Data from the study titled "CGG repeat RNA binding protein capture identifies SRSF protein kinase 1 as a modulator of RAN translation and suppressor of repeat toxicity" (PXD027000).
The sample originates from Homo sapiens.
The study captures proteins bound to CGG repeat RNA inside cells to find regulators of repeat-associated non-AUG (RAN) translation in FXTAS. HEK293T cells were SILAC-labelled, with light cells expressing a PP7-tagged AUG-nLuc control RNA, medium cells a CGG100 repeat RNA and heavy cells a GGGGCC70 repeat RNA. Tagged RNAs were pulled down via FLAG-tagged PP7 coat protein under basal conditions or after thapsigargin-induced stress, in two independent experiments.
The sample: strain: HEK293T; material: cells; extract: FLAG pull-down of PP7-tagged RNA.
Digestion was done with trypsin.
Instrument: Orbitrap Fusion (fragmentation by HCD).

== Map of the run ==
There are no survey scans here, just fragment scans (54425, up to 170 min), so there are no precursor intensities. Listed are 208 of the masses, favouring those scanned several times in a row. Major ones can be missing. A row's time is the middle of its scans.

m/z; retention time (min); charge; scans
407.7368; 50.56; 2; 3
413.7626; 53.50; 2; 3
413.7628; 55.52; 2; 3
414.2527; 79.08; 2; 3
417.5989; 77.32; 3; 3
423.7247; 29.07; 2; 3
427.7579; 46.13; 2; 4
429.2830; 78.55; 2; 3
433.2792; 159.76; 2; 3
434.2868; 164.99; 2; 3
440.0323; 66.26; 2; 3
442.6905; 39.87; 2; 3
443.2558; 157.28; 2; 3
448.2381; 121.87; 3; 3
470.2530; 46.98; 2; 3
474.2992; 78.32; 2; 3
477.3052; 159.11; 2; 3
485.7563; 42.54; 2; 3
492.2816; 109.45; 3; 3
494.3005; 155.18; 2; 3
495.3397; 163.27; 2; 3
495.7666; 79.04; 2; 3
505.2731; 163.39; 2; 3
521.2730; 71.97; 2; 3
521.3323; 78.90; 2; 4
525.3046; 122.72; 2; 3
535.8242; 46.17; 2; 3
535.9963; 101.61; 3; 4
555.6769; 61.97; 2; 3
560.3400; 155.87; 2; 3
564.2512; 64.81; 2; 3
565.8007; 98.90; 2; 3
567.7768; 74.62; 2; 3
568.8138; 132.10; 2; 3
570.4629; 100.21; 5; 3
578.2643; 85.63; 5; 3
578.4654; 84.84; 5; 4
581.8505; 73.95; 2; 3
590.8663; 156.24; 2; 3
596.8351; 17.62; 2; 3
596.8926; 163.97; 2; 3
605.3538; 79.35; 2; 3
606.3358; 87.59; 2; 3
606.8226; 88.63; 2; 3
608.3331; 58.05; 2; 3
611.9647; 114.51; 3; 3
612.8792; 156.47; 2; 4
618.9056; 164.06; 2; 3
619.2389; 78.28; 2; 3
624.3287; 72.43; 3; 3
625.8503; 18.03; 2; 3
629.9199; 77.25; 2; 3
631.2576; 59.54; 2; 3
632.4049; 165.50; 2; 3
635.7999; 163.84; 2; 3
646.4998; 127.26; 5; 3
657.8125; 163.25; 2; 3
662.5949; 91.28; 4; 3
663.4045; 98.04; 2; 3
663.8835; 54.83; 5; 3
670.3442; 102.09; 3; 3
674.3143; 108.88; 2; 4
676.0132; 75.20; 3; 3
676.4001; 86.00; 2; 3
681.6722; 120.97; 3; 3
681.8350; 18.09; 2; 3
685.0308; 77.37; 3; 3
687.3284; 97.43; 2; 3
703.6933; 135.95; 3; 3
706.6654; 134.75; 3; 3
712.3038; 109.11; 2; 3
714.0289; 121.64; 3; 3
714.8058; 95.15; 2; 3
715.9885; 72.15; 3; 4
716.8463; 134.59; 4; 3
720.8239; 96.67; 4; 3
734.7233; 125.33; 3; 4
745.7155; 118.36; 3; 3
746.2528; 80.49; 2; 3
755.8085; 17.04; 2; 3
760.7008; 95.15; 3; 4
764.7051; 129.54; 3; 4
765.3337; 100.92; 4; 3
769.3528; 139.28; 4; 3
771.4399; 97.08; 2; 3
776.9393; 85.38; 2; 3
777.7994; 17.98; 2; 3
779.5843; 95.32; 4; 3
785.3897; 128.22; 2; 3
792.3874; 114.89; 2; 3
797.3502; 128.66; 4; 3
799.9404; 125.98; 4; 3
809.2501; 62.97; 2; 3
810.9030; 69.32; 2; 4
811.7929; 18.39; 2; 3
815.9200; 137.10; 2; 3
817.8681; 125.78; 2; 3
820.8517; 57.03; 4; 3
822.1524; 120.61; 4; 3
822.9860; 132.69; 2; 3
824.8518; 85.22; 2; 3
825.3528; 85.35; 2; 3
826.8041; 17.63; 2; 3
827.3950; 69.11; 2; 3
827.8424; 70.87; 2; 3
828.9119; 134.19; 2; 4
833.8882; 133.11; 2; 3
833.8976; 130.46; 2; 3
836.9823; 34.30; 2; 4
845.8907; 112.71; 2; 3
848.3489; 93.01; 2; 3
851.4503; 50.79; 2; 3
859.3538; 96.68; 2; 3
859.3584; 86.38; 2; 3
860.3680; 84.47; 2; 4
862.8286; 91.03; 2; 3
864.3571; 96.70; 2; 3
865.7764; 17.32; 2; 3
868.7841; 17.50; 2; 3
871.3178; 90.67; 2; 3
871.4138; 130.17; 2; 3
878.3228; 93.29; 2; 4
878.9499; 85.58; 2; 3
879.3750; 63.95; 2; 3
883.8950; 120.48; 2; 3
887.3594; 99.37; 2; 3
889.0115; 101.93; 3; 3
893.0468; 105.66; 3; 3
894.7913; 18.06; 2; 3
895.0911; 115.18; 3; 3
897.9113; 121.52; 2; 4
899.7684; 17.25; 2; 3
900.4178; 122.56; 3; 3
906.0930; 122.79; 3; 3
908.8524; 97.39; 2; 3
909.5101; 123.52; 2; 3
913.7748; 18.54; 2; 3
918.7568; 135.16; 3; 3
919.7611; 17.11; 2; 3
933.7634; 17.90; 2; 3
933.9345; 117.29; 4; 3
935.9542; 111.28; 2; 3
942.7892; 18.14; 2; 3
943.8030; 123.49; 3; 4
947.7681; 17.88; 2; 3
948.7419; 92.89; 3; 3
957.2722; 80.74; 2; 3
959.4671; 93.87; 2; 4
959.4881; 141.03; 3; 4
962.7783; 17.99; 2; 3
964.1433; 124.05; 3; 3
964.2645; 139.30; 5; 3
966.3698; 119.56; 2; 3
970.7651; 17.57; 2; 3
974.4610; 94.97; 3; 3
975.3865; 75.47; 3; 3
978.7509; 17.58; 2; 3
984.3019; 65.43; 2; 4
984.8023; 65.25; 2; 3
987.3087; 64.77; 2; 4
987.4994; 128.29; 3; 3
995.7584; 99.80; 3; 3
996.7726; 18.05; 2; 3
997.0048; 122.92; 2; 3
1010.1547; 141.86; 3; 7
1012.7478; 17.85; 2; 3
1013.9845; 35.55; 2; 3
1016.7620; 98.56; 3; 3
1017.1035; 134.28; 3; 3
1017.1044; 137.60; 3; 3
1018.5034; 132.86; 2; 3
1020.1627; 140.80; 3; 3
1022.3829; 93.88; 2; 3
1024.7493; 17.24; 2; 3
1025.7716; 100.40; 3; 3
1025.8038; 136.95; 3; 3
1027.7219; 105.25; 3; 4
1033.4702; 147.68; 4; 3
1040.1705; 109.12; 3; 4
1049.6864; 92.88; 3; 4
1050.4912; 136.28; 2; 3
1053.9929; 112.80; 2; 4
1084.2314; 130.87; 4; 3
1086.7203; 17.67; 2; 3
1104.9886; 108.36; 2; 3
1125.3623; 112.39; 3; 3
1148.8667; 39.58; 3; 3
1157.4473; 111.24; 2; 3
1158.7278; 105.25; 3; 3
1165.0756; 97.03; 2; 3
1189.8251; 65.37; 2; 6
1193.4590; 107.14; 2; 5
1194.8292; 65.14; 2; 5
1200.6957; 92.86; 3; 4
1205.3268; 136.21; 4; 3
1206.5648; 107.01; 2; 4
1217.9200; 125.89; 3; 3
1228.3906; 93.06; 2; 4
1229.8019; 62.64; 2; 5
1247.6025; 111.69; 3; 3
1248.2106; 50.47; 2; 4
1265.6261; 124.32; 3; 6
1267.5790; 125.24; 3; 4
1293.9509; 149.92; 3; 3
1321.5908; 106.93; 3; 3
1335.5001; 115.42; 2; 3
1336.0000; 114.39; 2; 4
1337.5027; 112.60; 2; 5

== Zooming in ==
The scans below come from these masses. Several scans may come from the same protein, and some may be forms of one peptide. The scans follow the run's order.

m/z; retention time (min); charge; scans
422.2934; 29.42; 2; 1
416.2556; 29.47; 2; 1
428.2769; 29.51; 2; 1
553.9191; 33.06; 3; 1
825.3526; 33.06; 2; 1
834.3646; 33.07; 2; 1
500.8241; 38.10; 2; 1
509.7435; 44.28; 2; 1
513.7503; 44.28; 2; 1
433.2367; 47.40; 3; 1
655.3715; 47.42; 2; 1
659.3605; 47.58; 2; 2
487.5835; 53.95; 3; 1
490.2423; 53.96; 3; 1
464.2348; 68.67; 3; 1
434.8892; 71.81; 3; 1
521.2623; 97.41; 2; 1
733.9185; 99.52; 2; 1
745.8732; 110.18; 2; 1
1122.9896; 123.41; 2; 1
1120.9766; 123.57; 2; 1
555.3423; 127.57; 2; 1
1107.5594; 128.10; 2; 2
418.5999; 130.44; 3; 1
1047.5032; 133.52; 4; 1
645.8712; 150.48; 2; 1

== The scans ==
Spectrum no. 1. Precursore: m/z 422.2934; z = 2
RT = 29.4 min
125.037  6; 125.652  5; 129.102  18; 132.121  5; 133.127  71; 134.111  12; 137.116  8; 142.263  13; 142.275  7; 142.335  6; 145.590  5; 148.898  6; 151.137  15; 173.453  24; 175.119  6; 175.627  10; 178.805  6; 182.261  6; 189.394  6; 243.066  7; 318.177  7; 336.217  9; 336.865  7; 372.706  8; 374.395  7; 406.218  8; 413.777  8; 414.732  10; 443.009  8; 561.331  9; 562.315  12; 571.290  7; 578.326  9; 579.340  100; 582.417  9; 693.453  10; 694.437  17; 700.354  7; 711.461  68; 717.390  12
Call: K[Label:2H(4)]K[Label:2H(4)]GVSGQK[Label:2H(4)] (near certain, 99%)
Peak labels: 133.127 y1-H2O+, 134.111 y1-NH3+, 151.137 y1+, 336.217 y3+, 406.218 y4-NH3+, 413.777 precursor-NH3++, 561.331 y6-H2O+, 562.315 y6-NH3+, 579.340 y6+, 693.453 b7+, 694.437 y7-NH3+, 711.461 y7+

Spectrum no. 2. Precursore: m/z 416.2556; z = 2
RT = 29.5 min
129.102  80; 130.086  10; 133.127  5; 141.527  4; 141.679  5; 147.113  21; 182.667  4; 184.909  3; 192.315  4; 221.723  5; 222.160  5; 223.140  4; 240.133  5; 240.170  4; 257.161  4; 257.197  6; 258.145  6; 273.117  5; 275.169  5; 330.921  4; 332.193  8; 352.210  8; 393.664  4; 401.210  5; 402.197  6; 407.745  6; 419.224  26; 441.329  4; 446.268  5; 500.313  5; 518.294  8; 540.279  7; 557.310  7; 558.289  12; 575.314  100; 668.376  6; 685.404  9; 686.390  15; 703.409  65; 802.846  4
Call: KKGVSGQK (near certain, 99%)
Peak labels: 129.102 y1-H2O+, 130.086 y1-NH3+, 147.113 y1+, 240.170 b2-NH3+, 257.161 y2-H2O+, 257.197 b2+, 258.145 y2-NH3+, 273.117 int. SGQ, 275.169 y2+, 332.193 y3+, 352.210 y7++, 401.210 y4-H2O+, 402.197 y4-NH3+, 407.745 precursor-NH3++, 419.224 y4+, 518.294 y5+, 557.310 y6-H2O+, 558.289 y6-NH3+, 575.314 y6+, 668.376 b7-NH3+, 685.404 b7+, 686.390 y7-NH3+, 703.409 y7+

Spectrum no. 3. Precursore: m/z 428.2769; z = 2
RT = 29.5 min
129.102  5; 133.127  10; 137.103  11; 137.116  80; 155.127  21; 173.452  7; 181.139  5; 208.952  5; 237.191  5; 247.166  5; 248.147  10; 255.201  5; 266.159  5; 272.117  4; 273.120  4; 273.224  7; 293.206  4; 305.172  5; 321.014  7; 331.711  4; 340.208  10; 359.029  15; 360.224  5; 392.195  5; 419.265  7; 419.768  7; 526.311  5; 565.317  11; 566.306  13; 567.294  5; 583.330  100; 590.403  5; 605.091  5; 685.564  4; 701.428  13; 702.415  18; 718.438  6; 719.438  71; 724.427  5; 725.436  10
Call: K[Label:13C(6)15N(2)]K[Label:13C(6)15N(2)]GVSGQK[Label:13C(6)15N(2)] (near certain, 99%)
Peak labels: 137.116 y1-H2O+, 155.127 y1+, 266.159 y2-NH3+, 273.120 int. SGQ, 273.224 b2+, 293.206 int. K[Label:13C(6)15N(2)]GV, 340.208 y3+, 360.224 y7++, 419.265 precursor-H2O++, 419.768 precursor-NH3++, 526.311 y5+, 565.317 y6-H2O+, 566.306 y6-NH3+, 583.330 y6+, 701.428 b7+, 702.415 y7-NH3+, 719.438 y7+

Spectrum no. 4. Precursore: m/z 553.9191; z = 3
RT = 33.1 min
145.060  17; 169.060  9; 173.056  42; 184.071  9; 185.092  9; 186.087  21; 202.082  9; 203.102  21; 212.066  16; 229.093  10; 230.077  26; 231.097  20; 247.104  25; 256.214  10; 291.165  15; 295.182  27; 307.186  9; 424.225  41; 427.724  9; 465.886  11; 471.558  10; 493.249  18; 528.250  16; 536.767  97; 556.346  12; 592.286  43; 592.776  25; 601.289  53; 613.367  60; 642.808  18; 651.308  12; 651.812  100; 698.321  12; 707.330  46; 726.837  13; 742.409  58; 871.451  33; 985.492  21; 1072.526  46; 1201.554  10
Call: DGGQTESNEEGK[Label:2H(4)]ENR[Label:13C(6)] (near certain, 99%)
Peak labels: 145.060 a2+, 173.056 b2+, 186.087 int. GQ, 202.082 a3+, 203.102 int. TE-CO, 212.066 b3-H2O+, 230.077 b3+, 231.097 int. TE, 295.182 y2+, 307.186 y5++, 424.225 y3+, 493.249 y8++, 528.250 y9-NH3++, 536.767 y9++, 556.346 y4+, 592.286 y10-H2O++, 592.776 y10-NH3++, 601.289 y10++, 613.367 y5+, 642.808 y11-H2O++, 651.812 y11++, 707.330 y12-NH3++, 742.409 y6+, 871.451 y7+, 985.492 y8+, 1072.526 y9+, 1201.554 y10+

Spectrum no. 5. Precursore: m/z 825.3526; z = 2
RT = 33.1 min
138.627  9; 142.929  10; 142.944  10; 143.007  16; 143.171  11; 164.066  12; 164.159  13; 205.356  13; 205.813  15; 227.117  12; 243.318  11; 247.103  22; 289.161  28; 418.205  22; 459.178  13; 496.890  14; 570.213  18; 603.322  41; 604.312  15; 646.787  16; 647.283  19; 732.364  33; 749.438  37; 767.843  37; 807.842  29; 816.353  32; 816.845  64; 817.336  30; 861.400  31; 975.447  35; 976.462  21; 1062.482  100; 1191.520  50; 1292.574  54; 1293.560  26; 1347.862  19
Against scan 4, the neutral mass is about 10.04 Da lighter. Shifted by that mass: that scan's y5+ to 603.322, y6+ to 732.364, y7+ to 861.400, y8+ to 975.447, y9+ to 1062.482.
Call: DGGQTESNEEGKENR (near certain, 99%)
Peak labels: 289.161 y2+, 418.205 y3+, 459.178 b5+, 570.213 b6-H2O+, 603.322 y5+, 646.787 y11++, 647.283 y11++ 13C, 732.364 y6+, 767.843 y14++, 816.353 precursor-H2O++, 816.845 precursor-NH3++, 861.400 y7+, 975.447 y8+, 1062.482 y9+, 1191.520 y10+, 1292.574 y11+

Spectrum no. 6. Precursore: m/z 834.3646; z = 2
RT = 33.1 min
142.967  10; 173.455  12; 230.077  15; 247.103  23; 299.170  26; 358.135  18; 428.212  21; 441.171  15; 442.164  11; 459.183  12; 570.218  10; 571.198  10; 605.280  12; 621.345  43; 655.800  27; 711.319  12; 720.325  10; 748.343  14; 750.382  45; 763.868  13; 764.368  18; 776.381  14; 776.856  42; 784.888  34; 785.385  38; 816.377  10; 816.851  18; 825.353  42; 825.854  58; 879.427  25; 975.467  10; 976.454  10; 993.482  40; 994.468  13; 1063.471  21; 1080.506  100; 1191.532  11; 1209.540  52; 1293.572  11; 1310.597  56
Against scan 5, this peptide measures about 18.02 Da heavier. Recurring here: scan 5's b5+. Moved by the same mass: scan 5's y5+ to 621.345, y6+ to 750.382, y7+ to 879.427, y8+ to 993.482, y9+ to 1080.506.
Call: DGGQTESNEEGK[Label:13C(6)15N(2)]ENR[Label:13C(6)15N(4)] (near certain, 99%)
Peak labels: 230.077 b3+, 299.170 y2+, 358.135 b4+, 428.212 y3+, 441.171 b5-H2O+, 442.164 b5-NH3+, 459.183 b5+, 570.218 b6-H2O+, 571.198 b6-NH3+, 605.280 y10++, 621.345 y5+, 655.800 y11++, 711.319 y12-NH3++, 748.343 y13++, 750.382 y6+, 776.856 y14++, 825.353 precursor-H2O++, 825.854 precursor-NH3++, 879.427 y7+, 975.467 y8-H2O+, 976.454 y8-NH3+, 993.482 y8+, 1063.471 y9-NH3+, 1080.506 y9+, 1191.532 y10-H2O+, 1209.540 y10+, 1293.572 y11-NH3+, 1310.597 y11+

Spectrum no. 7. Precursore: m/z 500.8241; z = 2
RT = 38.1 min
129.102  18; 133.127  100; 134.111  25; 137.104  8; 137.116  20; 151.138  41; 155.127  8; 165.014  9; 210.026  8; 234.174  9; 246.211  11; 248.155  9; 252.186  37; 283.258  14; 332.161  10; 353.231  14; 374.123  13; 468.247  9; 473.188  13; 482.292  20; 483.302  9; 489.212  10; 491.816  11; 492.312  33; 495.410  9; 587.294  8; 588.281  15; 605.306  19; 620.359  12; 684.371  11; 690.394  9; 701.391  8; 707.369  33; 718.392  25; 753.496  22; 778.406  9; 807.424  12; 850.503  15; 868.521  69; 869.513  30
Call: K[Label:2H(4)]DEEVLK[Label:2H(4)]K[Label:2H(4)] (near certain, 99%)
Peak labels: 133.127 y1-H2O+, 134.111 y1-NH3+, 151.138 y1+, 246.211 int. LK[Label:2H(4)], 248.155 b2+, 283.258 y2+, 473.188 int. DEEV, 489.212 b4-NH3+, 491.816 precursor-H2O++, 492.312 precursor-NH3++, 495.410 y4+, 587.294 b5-H2O+, 588.281 b5-NH3+, 605.306 b5+, 690.394 a6+, 718.392 b6+, 753.496 y6+, 868.521 y7+

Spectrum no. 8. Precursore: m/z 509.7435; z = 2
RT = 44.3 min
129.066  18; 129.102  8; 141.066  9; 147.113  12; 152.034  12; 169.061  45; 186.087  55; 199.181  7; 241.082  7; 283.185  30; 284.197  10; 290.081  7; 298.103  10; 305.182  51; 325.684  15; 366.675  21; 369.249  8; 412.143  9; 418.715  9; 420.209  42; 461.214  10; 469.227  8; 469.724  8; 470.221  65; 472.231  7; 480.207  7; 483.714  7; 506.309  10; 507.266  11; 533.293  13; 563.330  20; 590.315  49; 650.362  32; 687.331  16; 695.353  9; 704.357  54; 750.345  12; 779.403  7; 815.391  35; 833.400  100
Call: GQENGLDGTK (near certain, 99%)
Peak labels: 129.102 y1-H2O+, 147.113 y1+, 169.061 b2-NH3+, 186.087 b2+, 298.103 b3-NH3+, 305.182 y3+, 412.143 b4-NH3+, 420.209 y4+, 472.231 y9-H2O++, 533.293 y5+, 590.315 y6+, 687.331 y7-NH3+, 704.357 y7+, 815.391 y8-H2O+, 833.400 y8+

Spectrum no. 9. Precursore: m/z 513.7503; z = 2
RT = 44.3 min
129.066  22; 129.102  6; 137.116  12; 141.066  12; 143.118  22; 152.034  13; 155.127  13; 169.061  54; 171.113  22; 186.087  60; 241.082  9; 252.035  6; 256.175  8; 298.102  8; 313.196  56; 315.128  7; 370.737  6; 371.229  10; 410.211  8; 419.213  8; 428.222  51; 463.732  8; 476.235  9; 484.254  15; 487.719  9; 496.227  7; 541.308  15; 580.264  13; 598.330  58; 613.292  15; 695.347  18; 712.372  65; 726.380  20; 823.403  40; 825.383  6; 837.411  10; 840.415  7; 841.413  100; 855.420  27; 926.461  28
Relative to scan 8, this peptide measures about 8.01 Da heavier. The peaks in common include scan 8's b2+. Moved by the same mass: scan 8's y1+ to 155.127, y3+ to 313.196, y4+ to 428.222, y5+ to 541.308, y6+ to 598.330.
Call: GQENGLDGTK[Label:13C(6)15N(2)] (near certain, 99%)
Peak labels: 137.116 y1-H2O+, 143.118 int. GL-CO, 155.127 y1+, 169.061 b2-NH3+, 171.113 int. GL, 186.087 b2+, 256.175 y2+, 298.102 b3-NH3+, 313.196 y3+, 315.128 b3+, 410.211 y4-H2O+, 428.222 y4+, 476.235 y9-H2O++, 541.308 y5+, 598.330 y6+, 695.347 y7-NH3+, 712.372 y7+, 823.403 y8-H2O+, 841.413 y8+

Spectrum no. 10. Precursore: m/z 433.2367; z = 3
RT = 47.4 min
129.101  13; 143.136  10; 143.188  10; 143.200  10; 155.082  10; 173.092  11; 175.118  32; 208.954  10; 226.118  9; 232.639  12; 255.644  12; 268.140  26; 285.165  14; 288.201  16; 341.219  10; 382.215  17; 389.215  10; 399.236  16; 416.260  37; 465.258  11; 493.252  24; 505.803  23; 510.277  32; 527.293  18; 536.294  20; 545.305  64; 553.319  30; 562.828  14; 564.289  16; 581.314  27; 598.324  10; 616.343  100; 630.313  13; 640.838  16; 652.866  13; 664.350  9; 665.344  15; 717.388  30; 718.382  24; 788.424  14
Call: QRPQATAEQIR (near certain, 99%)
Peak labels: 155.082 int. AT-H2O, 173.092 int. AT, 175.118 y1+, 226.118 int. PQ, 255.644 b4++, 268.140 b2-NH3+, 285.165 b2+, 288.201 y2+, 382.215 b3+, 399.236 y3-NH3+, 416.260 y3+, 493.252 b4-NH3+, 510.277 b4+, 527.293 y4-H2O+, 545.305 y4+, 553.319 a5+, 564.289 b5-NH3+, 581.314 b5+, 598.324 y5-H2O+, 616.343 y5+, 664.350 b6-H2O+, 665.344 b6-NH3+, 717.388 y6+, 788.424 y7+

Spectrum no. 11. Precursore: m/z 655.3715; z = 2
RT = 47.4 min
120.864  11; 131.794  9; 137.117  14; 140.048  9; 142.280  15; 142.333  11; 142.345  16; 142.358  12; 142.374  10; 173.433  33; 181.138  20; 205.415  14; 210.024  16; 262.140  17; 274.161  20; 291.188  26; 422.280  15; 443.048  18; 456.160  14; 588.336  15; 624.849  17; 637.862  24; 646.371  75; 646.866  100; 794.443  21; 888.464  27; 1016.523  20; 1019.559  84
Call: QR[Label:13C(6)]PQATAEQIR[Label:13C(6)] (near certain, 99%)
Peak labels: 181.138 y1+, 274.161 b2-NH3+, 291.188 b2+, 422.280 y3+, 646.371 precursor-H2O++, 646.866 precursor-NH3++, 794.443 y7+, 888.464 b8+, 1016.523 b9+, 1019.559 y9+

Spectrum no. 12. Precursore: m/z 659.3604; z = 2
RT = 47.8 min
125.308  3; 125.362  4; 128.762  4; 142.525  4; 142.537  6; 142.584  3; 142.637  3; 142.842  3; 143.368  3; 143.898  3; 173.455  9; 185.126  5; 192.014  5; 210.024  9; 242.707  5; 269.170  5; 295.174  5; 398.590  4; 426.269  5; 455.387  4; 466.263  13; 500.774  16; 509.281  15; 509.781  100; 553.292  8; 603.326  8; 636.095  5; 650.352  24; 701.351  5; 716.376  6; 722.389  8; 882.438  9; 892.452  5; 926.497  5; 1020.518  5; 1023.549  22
Call: QR[Label:13C(6)15N(4)]PQATAEQIR[Label:13C(6)15N(4)] (near certain, 99%)
Peak labels: 185.126 y1+, 295.174 b2+, 426.269 y3+, 650.352 precursor-H2O++, 892.452 b8+, 926.497 y8+, 1020.518 b9+, 1023.549 y9+

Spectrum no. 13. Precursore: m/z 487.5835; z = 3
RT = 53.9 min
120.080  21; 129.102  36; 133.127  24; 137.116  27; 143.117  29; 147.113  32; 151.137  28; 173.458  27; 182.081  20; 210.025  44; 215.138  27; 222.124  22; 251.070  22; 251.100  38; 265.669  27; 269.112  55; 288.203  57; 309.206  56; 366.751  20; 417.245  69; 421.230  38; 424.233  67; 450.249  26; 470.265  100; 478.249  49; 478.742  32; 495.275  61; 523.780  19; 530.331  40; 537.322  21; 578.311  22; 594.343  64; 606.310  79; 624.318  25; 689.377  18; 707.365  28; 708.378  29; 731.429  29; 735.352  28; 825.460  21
Call: EFR[Label:13C(6)]GQENGLDGTK[Label:2H(4)] (near certain, 99%)
Peak labels: 120.080 immonium F, 133.127 y1-H2O+, 151.137 y1+, 309.206 y3+, 421.230 b3-H2O+, 424.233 y4+, 478.249 b4-H2O+, 495.275 int. FR[Label:13C(6)]GQ, 537.322 y5+, 594.343 y6+, 606.310 b5-H2O+, 624.318 b5+, 708.378 y7+, 735.352 b6-H2O+

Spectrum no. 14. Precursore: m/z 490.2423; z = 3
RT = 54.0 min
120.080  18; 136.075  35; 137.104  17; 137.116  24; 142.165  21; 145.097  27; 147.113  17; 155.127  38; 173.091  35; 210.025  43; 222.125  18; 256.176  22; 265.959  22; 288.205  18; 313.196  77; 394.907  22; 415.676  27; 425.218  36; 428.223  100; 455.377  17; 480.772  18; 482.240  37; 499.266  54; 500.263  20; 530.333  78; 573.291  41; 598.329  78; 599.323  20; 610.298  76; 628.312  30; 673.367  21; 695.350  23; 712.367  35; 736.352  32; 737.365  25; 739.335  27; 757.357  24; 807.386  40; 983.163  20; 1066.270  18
Against scan 9, this peptide measures about 442.22 Da heavier. Shared peaks include scan 9's y1+, y2+, y3+, y4+, y6+ and y7+. Moved by the same mass: that scan's b2+ to 628.312 (b5+ here), b3+ to 757.357 (b6+ here).
Call: EFR[Label:13C(6)15N(4)]GQENGLDGTK[Label:13C(6)15N(2)] (near certain, 99%)
Peak labels: 120.080 immonium F, 137.116 y1-H2O+, 155.127 y1+, 256.176 y2+, 313.196 y3+, 425.218 b3-H2O+, 428.223 y4+, 482.240 b4-H2O+, 499.266 int. FR[Label:13C(6)15N(4)]GQ, 598.329 y6+, 610.298 b5-H2O+, 628.312 b5+, 695.350 y7-NH3+, 712.367 y7+, 739.335 b6-H2O+, 757.357 b6+

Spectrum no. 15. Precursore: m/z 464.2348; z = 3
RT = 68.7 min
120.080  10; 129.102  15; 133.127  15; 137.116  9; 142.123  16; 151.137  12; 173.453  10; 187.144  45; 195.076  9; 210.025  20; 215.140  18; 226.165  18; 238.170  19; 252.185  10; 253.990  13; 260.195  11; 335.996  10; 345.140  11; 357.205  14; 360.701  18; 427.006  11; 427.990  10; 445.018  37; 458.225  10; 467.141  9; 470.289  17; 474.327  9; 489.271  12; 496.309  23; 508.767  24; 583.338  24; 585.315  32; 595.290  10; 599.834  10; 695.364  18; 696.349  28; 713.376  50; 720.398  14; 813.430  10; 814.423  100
Call: NPSDSAVHSPFTK[Label:2H(4)] (near certain, 99%)
Peak labels: 120.080 immonium F, 133.127 y1-H2O+, 151.137 y1+, 195.076 b2-NH3+, 252.185 y2+, 360.701 y6++, 458.225 precursor-H2O+++, 489.271 y9++, 496.309 y4+, 583.338 y5+, 720.398 y6+

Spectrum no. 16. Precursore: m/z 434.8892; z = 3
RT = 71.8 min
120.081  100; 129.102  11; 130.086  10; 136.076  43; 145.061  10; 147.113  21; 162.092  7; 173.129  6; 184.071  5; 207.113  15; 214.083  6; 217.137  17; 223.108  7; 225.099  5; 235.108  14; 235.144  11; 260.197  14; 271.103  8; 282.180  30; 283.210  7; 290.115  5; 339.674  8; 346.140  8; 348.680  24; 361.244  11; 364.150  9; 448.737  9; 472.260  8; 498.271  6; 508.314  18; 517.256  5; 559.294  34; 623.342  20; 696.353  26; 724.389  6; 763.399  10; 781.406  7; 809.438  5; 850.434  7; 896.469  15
Call: GSYVSIHSSGFR[Label:13C(6)] (near certain, 99%)
Peak labels: 120.081 immonium F, 136.076 immonium Y, 145.061 b2+, 225.099 int. HS, 290.115 b3-H2O+, 339.674 y6-H2O++, 348.680 y6++, 448.737 y8++, 472.260 y4+, 498.271 y9++, 559.294 y5+, 696.353 y6+, 809.438 y7+, 896.469 y8+

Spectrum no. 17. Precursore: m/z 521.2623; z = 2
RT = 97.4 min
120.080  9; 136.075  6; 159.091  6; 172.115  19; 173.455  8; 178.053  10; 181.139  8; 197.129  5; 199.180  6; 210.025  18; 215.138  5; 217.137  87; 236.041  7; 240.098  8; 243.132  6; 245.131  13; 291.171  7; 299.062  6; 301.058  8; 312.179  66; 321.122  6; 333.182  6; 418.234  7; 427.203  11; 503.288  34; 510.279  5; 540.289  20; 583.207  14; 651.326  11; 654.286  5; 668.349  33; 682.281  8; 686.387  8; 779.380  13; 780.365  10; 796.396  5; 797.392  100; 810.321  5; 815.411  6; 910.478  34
Call: MLEQLDMR[Label:13C(6)] (near certain, 99%)
Peak labels: 181.139 y1+, 215.138 int. LE-CO, 217.137 a2+, 243.132 int. LE, 245.131 b2+, 312.179 y2+, 427.203 y3+, 540.289 y4+, 651.326 y5-NH3+, 668.349 y5+, 779.380 y6-H2O+, 780.365 y6-NH3+, 797.392 y6+, 910.478 y7+

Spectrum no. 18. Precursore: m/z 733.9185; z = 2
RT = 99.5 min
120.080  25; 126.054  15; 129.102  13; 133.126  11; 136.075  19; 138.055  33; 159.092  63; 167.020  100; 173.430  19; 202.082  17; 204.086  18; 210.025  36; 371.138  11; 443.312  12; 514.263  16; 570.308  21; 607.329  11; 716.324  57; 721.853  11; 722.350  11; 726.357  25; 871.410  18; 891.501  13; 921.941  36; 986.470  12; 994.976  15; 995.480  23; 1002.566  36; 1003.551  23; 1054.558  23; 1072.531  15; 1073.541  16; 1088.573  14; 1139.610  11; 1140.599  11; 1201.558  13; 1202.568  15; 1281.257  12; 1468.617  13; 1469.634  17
Call: LTLHGLQQYYVK[Label:2H(4)] (likely, 75%)
Peak labels: 133.126 y1-H2O+, 136.075 immonium Y, 570.308 y9++, 891.501 b8+, 1054.558 b9+, 1139.610 y9+

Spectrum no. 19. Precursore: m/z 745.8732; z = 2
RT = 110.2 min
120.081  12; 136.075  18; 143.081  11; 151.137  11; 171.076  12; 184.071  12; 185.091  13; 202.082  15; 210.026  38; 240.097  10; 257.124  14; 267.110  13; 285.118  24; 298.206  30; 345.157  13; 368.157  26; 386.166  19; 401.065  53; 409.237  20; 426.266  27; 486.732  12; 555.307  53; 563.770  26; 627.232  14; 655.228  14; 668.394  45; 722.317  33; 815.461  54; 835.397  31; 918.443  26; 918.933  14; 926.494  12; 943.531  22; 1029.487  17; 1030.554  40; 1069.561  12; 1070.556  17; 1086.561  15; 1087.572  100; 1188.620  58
Call: GGSTTGSQFLEQFK[Label:2H(4)] (near certain, 99%)
Peak labels: 120.081 immonium F, 151.137 y1+, 184.071 b3-H2O+, 202.082 b3+, 285.118 b4-H2O+, 298.206 y2+, 386.166 b5-H2O+, 409.237 y3-NH3+, 426.266 y3+, 555.307 y4+, 668.394 y5+, 815.461 y6+, 926.494 y7-NH3+, 1030.554 y8+, 1069.561 y9-H2O+, 1070.556 y9-NH3+, 1087.572 y9+, 1188.620 y10+

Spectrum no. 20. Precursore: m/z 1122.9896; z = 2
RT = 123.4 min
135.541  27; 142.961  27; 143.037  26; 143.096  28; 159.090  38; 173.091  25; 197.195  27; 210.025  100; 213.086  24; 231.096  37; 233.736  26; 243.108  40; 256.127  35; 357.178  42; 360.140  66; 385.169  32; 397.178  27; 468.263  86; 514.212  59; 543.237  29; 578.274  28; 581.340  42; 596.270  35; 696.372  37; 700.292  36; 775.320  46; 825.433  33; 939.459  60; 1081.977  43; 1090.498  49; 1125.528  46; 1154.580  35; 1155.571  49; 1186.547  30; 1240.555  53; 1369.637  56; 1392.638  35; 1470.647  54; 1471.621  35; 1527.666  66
Call: TATEEWGTEDWNEDLSETK[Label:2H(4)] (near certain, 99%)
Peak labels: 159.090 immonium W, 173.091 b2+, 213.086 int. TE-H2O, 231.096 int. TE, 256.127 b3-H2O+, 360.140 int. TEE, 385.169 b4-H2O+, 468.263 y4+, 514.212 b5-H2O+, 581.340 y5+, 696.372 y6+, 700.292 b6-H2O+, 775.320 b7+, 939.459 y8+, 1125.528 y9+, 1240.555 y10+, 1470.647 y12+, 1527.666 y13+

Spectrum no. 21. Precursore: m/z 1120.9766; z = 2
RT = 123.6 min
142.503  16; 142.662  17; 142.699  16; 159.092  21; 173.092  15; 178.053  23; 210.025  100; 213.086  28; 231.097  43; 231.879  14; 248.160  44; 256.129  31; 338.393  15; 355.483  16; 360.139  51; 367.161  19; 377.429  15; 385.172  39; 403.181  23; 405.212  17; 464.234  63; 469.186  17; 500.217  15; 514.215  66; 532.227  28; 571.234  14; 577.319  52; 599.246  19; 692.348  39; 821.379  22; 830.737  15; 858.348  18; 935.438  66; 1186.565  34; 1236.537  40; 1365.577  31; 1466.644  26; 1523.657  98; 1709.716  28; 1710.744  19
Against scan 20, the neutral mass is about 4.03 Da lighter. Recurring here: that scan's b2+. Moved by the same mass: scan 20's y4+ to 464.234, y5+ to 577.319, y6+ to 692.348, y8+ to 935.438, y10+ to 1236.537.
Call: TATEEWGTEDWNEDLSETK (near certain, 99%)
Peak labels: 159.092 immonium W, 173.092 b2+, 213.086 int. TE-H2O, 231.097 int. TE, 248.160 y2+, 256.129 b3-H2O+, 360.139 int. TEE, 385.172 b4-H2O+, 403.181 b4+, 464.234 y4+, 514.215 b5-H2O+, 532.227 b5+, 577.319 y5+, 692.348 y6+, 821.379 y7+, 858.348 b8-H2O+, 935.438 y8+, 1236.537 y10+, 1365.577 y11+, 1466.644 y12+, 1523.657 y13+, 1709.716 y14+

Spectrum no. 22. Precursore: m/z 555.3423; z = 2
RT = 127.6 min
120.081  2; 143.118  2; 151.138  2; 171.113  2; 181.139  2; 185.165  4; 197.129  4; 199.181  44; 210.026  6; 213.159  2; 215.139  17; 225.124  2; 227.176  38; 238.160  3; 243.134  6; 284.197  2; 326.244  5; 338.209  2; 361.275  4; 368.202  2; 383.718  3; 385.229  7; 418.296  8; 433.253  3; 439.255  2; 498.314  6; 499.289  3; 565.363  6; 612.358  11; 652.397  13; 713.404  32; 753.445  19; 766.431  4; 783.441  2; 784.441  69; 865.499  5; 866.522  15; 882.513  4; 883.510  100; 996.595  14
Call: ILVATNLFGR[Label:13C(6)] (near certain, 99%)
Peak labels: 120.081 immonium F, 143.118 int. VA-CO, 171.113 int. VA, 181.139 y1+, 185.165 int. LV-CO, 199.181 a2+, 213.159 int. LV, 227.176 b2+, 238.160 y2+, 284.197 int. LVA, 326.244 b3+, 368.202 y3-NH3+, 383.718 y7-H2O++, 385.229 y3+, 433.253 y8-H2O++, 498.314 y4+, 612.358 y5+, 713.404 y6+, 766.431 y7-H2O+, 784.441 y7+, 865.499 y8-H2O+, 883.510 y8+, 996.595 y9+

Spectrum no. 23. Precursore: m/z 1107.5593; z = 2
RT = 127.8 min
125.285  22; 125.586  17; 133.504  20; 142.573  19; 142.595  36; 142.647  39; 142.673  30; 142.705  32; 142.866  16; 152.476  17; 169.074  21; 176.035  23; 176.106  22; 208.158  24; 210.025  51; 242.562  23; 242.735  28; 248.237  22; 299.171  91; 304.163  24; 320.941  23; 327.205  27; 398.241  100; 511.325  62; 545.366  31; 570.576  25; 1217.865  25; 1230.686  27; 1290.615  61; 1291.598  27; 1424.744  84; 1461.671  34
Call: AINVLLEGNPDTHSWEMVGK[Label:2H(4)] (very likely, 90%)
Peak labels: 208.158 y2+, 299.171 b3+, 327.205 int. INV, 398.241 b4+, 511.325 b5+, 1290.615 y11+, 1461.671 y13+

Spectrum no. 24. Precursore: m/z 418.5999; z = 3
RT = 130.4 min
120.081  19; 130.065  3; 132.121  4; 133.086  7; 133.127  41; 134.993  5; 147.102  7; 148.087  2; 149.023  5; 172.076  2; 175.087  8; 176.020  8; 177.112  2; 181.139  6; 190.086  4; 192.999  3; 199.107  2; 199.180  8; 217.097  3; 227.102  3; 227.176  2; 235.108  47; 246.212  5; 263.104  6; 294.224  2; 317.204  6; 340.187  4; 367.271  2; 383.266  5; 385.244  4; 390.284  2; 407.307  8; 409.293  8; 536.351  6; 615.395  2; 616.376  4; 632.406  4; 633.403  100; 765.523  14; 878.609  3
Call: DFLLK[Label:2H(4)]PELLR[Label:13C(6)] (near certain, 99%)
Peak labels: 120.081 immonium F, 181.139 y1+, 199.107 int. PE-CO, 199.180 int. LL-CO, 227.102 int. PE, 227.176 int. LL, 235.108 a2+, 246.212 int. LK[Label:2H(4)], 263.104 b2+, 294.224 y2+, 317.204 y5++, 340.187 int. PEL, 383.266 y6++, 390.284 y3-NH3+, 407.307 y3+, 536.351 y4+, 615.395 y5-H2O+, 616.376 y5-NH3+, 633.403 y5+, 765.523 y6+, 878.609 y7+

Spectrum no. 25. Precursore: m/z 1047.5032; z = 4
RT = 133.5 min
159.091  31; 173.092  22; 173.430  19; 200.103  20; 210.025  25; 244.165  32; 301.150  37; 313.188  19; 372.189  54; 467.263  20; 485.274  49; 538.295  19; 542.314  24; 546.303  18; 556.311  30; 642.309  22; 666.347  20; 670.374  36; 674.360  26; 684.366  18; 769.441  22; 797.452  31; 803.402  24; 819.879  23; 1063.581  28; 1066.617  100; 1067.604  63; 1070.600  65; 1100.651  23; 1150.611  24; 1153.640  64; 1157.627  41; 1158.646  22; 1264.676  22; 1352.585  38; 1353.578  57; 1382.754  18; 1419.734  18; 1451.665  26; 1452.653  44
Call: TAQALAQLAAQHSQSGSTTTSSWDMGSTTQSPSLVQYDLK[Label:2H(4)] (very likely, 90%)
Peak labels: 159.091 immonium W, 173.092 b2+, 200.103 int. AQ, 301.150 b3+, 313.188 int. QAL, 372.189 b4+, 467.263 b5-H2O+, 485.274 b5+, 538.295 b6-H2O+, 542.314 y4+, 556.311 b6+, 670.374 y5+, 684.366 b7+, 769.441 y6+, 797.452 b8+, 1066.617 y9+, 1153.640 y10+, 1264.676 y11-NH3+, 1382.754 y12+, 1419.734 b14+

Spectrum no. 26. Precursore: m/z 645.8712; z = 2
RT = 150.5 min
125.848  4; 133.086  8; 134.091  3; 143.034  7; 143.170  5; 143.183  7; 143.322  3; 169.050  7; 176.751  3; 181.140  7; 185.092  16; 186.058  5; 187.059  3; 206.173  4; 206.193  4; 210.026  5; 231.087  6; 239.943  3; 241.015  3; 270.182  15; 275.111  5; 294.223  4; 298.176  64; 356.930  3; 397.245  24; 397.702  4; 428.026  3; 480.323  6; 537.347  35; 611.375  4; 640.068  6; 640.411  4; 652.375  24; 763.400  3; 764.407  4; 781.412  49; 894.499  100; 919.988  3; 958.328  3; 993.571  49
Call: LSPVLDGVSELR[Label:13C(6)] (likely, 75%)
Peak labels: 181.140 y1+, 185.092 int. SP, 270.182 a3+, 294.223 y2+, 298.176 b3+, 397.245 b4+, 763.400 y7-H2O+, 781.412 y7+, 894.499 y8+, 993.571 y9+

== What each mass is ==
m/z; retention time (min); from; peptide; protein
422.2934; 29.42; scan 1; K[Label:2H(4)]K[Label:2H(4)]GVSGQK[Label:2H(4)]; UBAP2L
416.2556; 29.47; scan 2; KKGVSGQK; UBAP2L
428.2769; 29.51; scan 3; K[Label:13C(6)15N(2)]K[Label:13C(6)15N(2)]GVSGQK[Label:13C(6)15N(2)]; UBAP2L
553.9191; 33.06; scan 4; DGGQTESNEEGK[Label:2H(4)]ENR[Label:13C(6)]; UBAP2L
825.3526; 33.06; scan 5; DGGQTESNEEGKENR; UBAP2L
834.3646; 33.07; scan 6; DGGQTESNEEGK[Label:13C(6)15N(2)]ENR[Label:13C(6)15N(4)]; UBAP2L
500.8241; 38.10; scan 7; K[Label:2H(4)]DEEVLK[Label:2H(4)]K[Label:2H(4)]; DDX39B (or a close relative)
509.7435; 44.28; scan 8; GQENGLDGTK; UBAP2L
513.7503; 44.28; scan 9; GQENGLDGTK[Label:13C(6)15N(2)]; UBAP2L
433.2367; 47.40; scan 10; QRPQATAEQIR; UBAP2L
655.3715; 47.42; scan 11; QR[Label:13C(6)]PQATAEQIR[Label:13C(6)]; UBAP2L
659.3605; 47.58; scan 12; QR[Label:13C(6)15N(4)]PQATAEQIR[Label:13C(6)15N(4)]; UBAP2L
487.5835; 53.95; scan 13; EFR[Label:13C(6)]GQENGLDGTK[Label:2H(4)]; UBAP2L
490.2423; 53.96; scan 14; EFR[Label:13C(6)15N(4)]GQENGLDGTK[Label:13C(6)15N(2)]; UBAP2L
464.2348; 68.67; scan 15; NPSDSAVHSPFTK[Label:2H(4)]; UBAP2L
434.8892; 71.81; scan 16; GSYVSIHSSGFR[Label:13C(6)]; DDX39B (or a close relative)
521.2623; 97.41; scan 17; MLEQLDMR[Label:13C(6)]; DDX39B (or a close relative)
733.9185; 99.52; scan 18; LTLHGLQQYYVK[Label:2H(4)] (uncertain); DDX39B (or a close relative), if the peptide is right
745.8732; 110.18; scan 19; GGSTTGSQFLEQFK[Label:2H(4)]; UBAP2L
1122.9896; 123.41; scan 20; TATEEWGTEDWNEDLSETK[Label:2H(4)]; UBAP2L
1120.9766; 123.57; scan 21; TATEEWGTEDWNEDLSETK; UBAP2L
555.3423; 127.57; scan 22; ILVATNLFGR[Label:13C(6)]; DDX39B (or a close relative)
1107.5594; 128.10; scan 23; AINVLLEGNPDTHSWEMVGK[Label:2H(4)]; UBAP2L
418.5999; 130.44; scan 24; DFLLK[Label:2H(4)]PELLR[Label:13C(6)]; DDX39B (or a close relative)
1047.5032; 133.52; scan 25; TAQALAQLAAQHSQSGSTTTSSWDMGSTTQSPSLVQYDLK[Label:2H(4)]; UBAP2L
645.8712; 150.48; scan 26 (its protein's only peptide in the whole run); LSPVLDGVSELR[Label:13C(6)] (uncertain); TBR1, if the peptide is right (rests on one peptide)

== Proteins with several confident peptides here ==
- Scans 1, 2, 3, 4, 5, 6, 8, 9, 10, 11, 12, 13, 14, 15, 19, 20, 21, 23 and 25: 10 peptides of Ubiquitin-associated protein 2-like (UBAP2L, Q14157). These scans cover residues 27-37, 82-124, 149-161, 239-257 and 354-420 of its 1087 residues.
- Scans 7, 16, 17, 22 and 24: 5 peptides of Spliceosome RNA helicase DDX39B (DDX39B, Q13838). These scans cover residues 37-58, 156-163, 201-208 and 340-349 of its 428 residues. Each could also come from a close relative. Scan 18 may belong here too.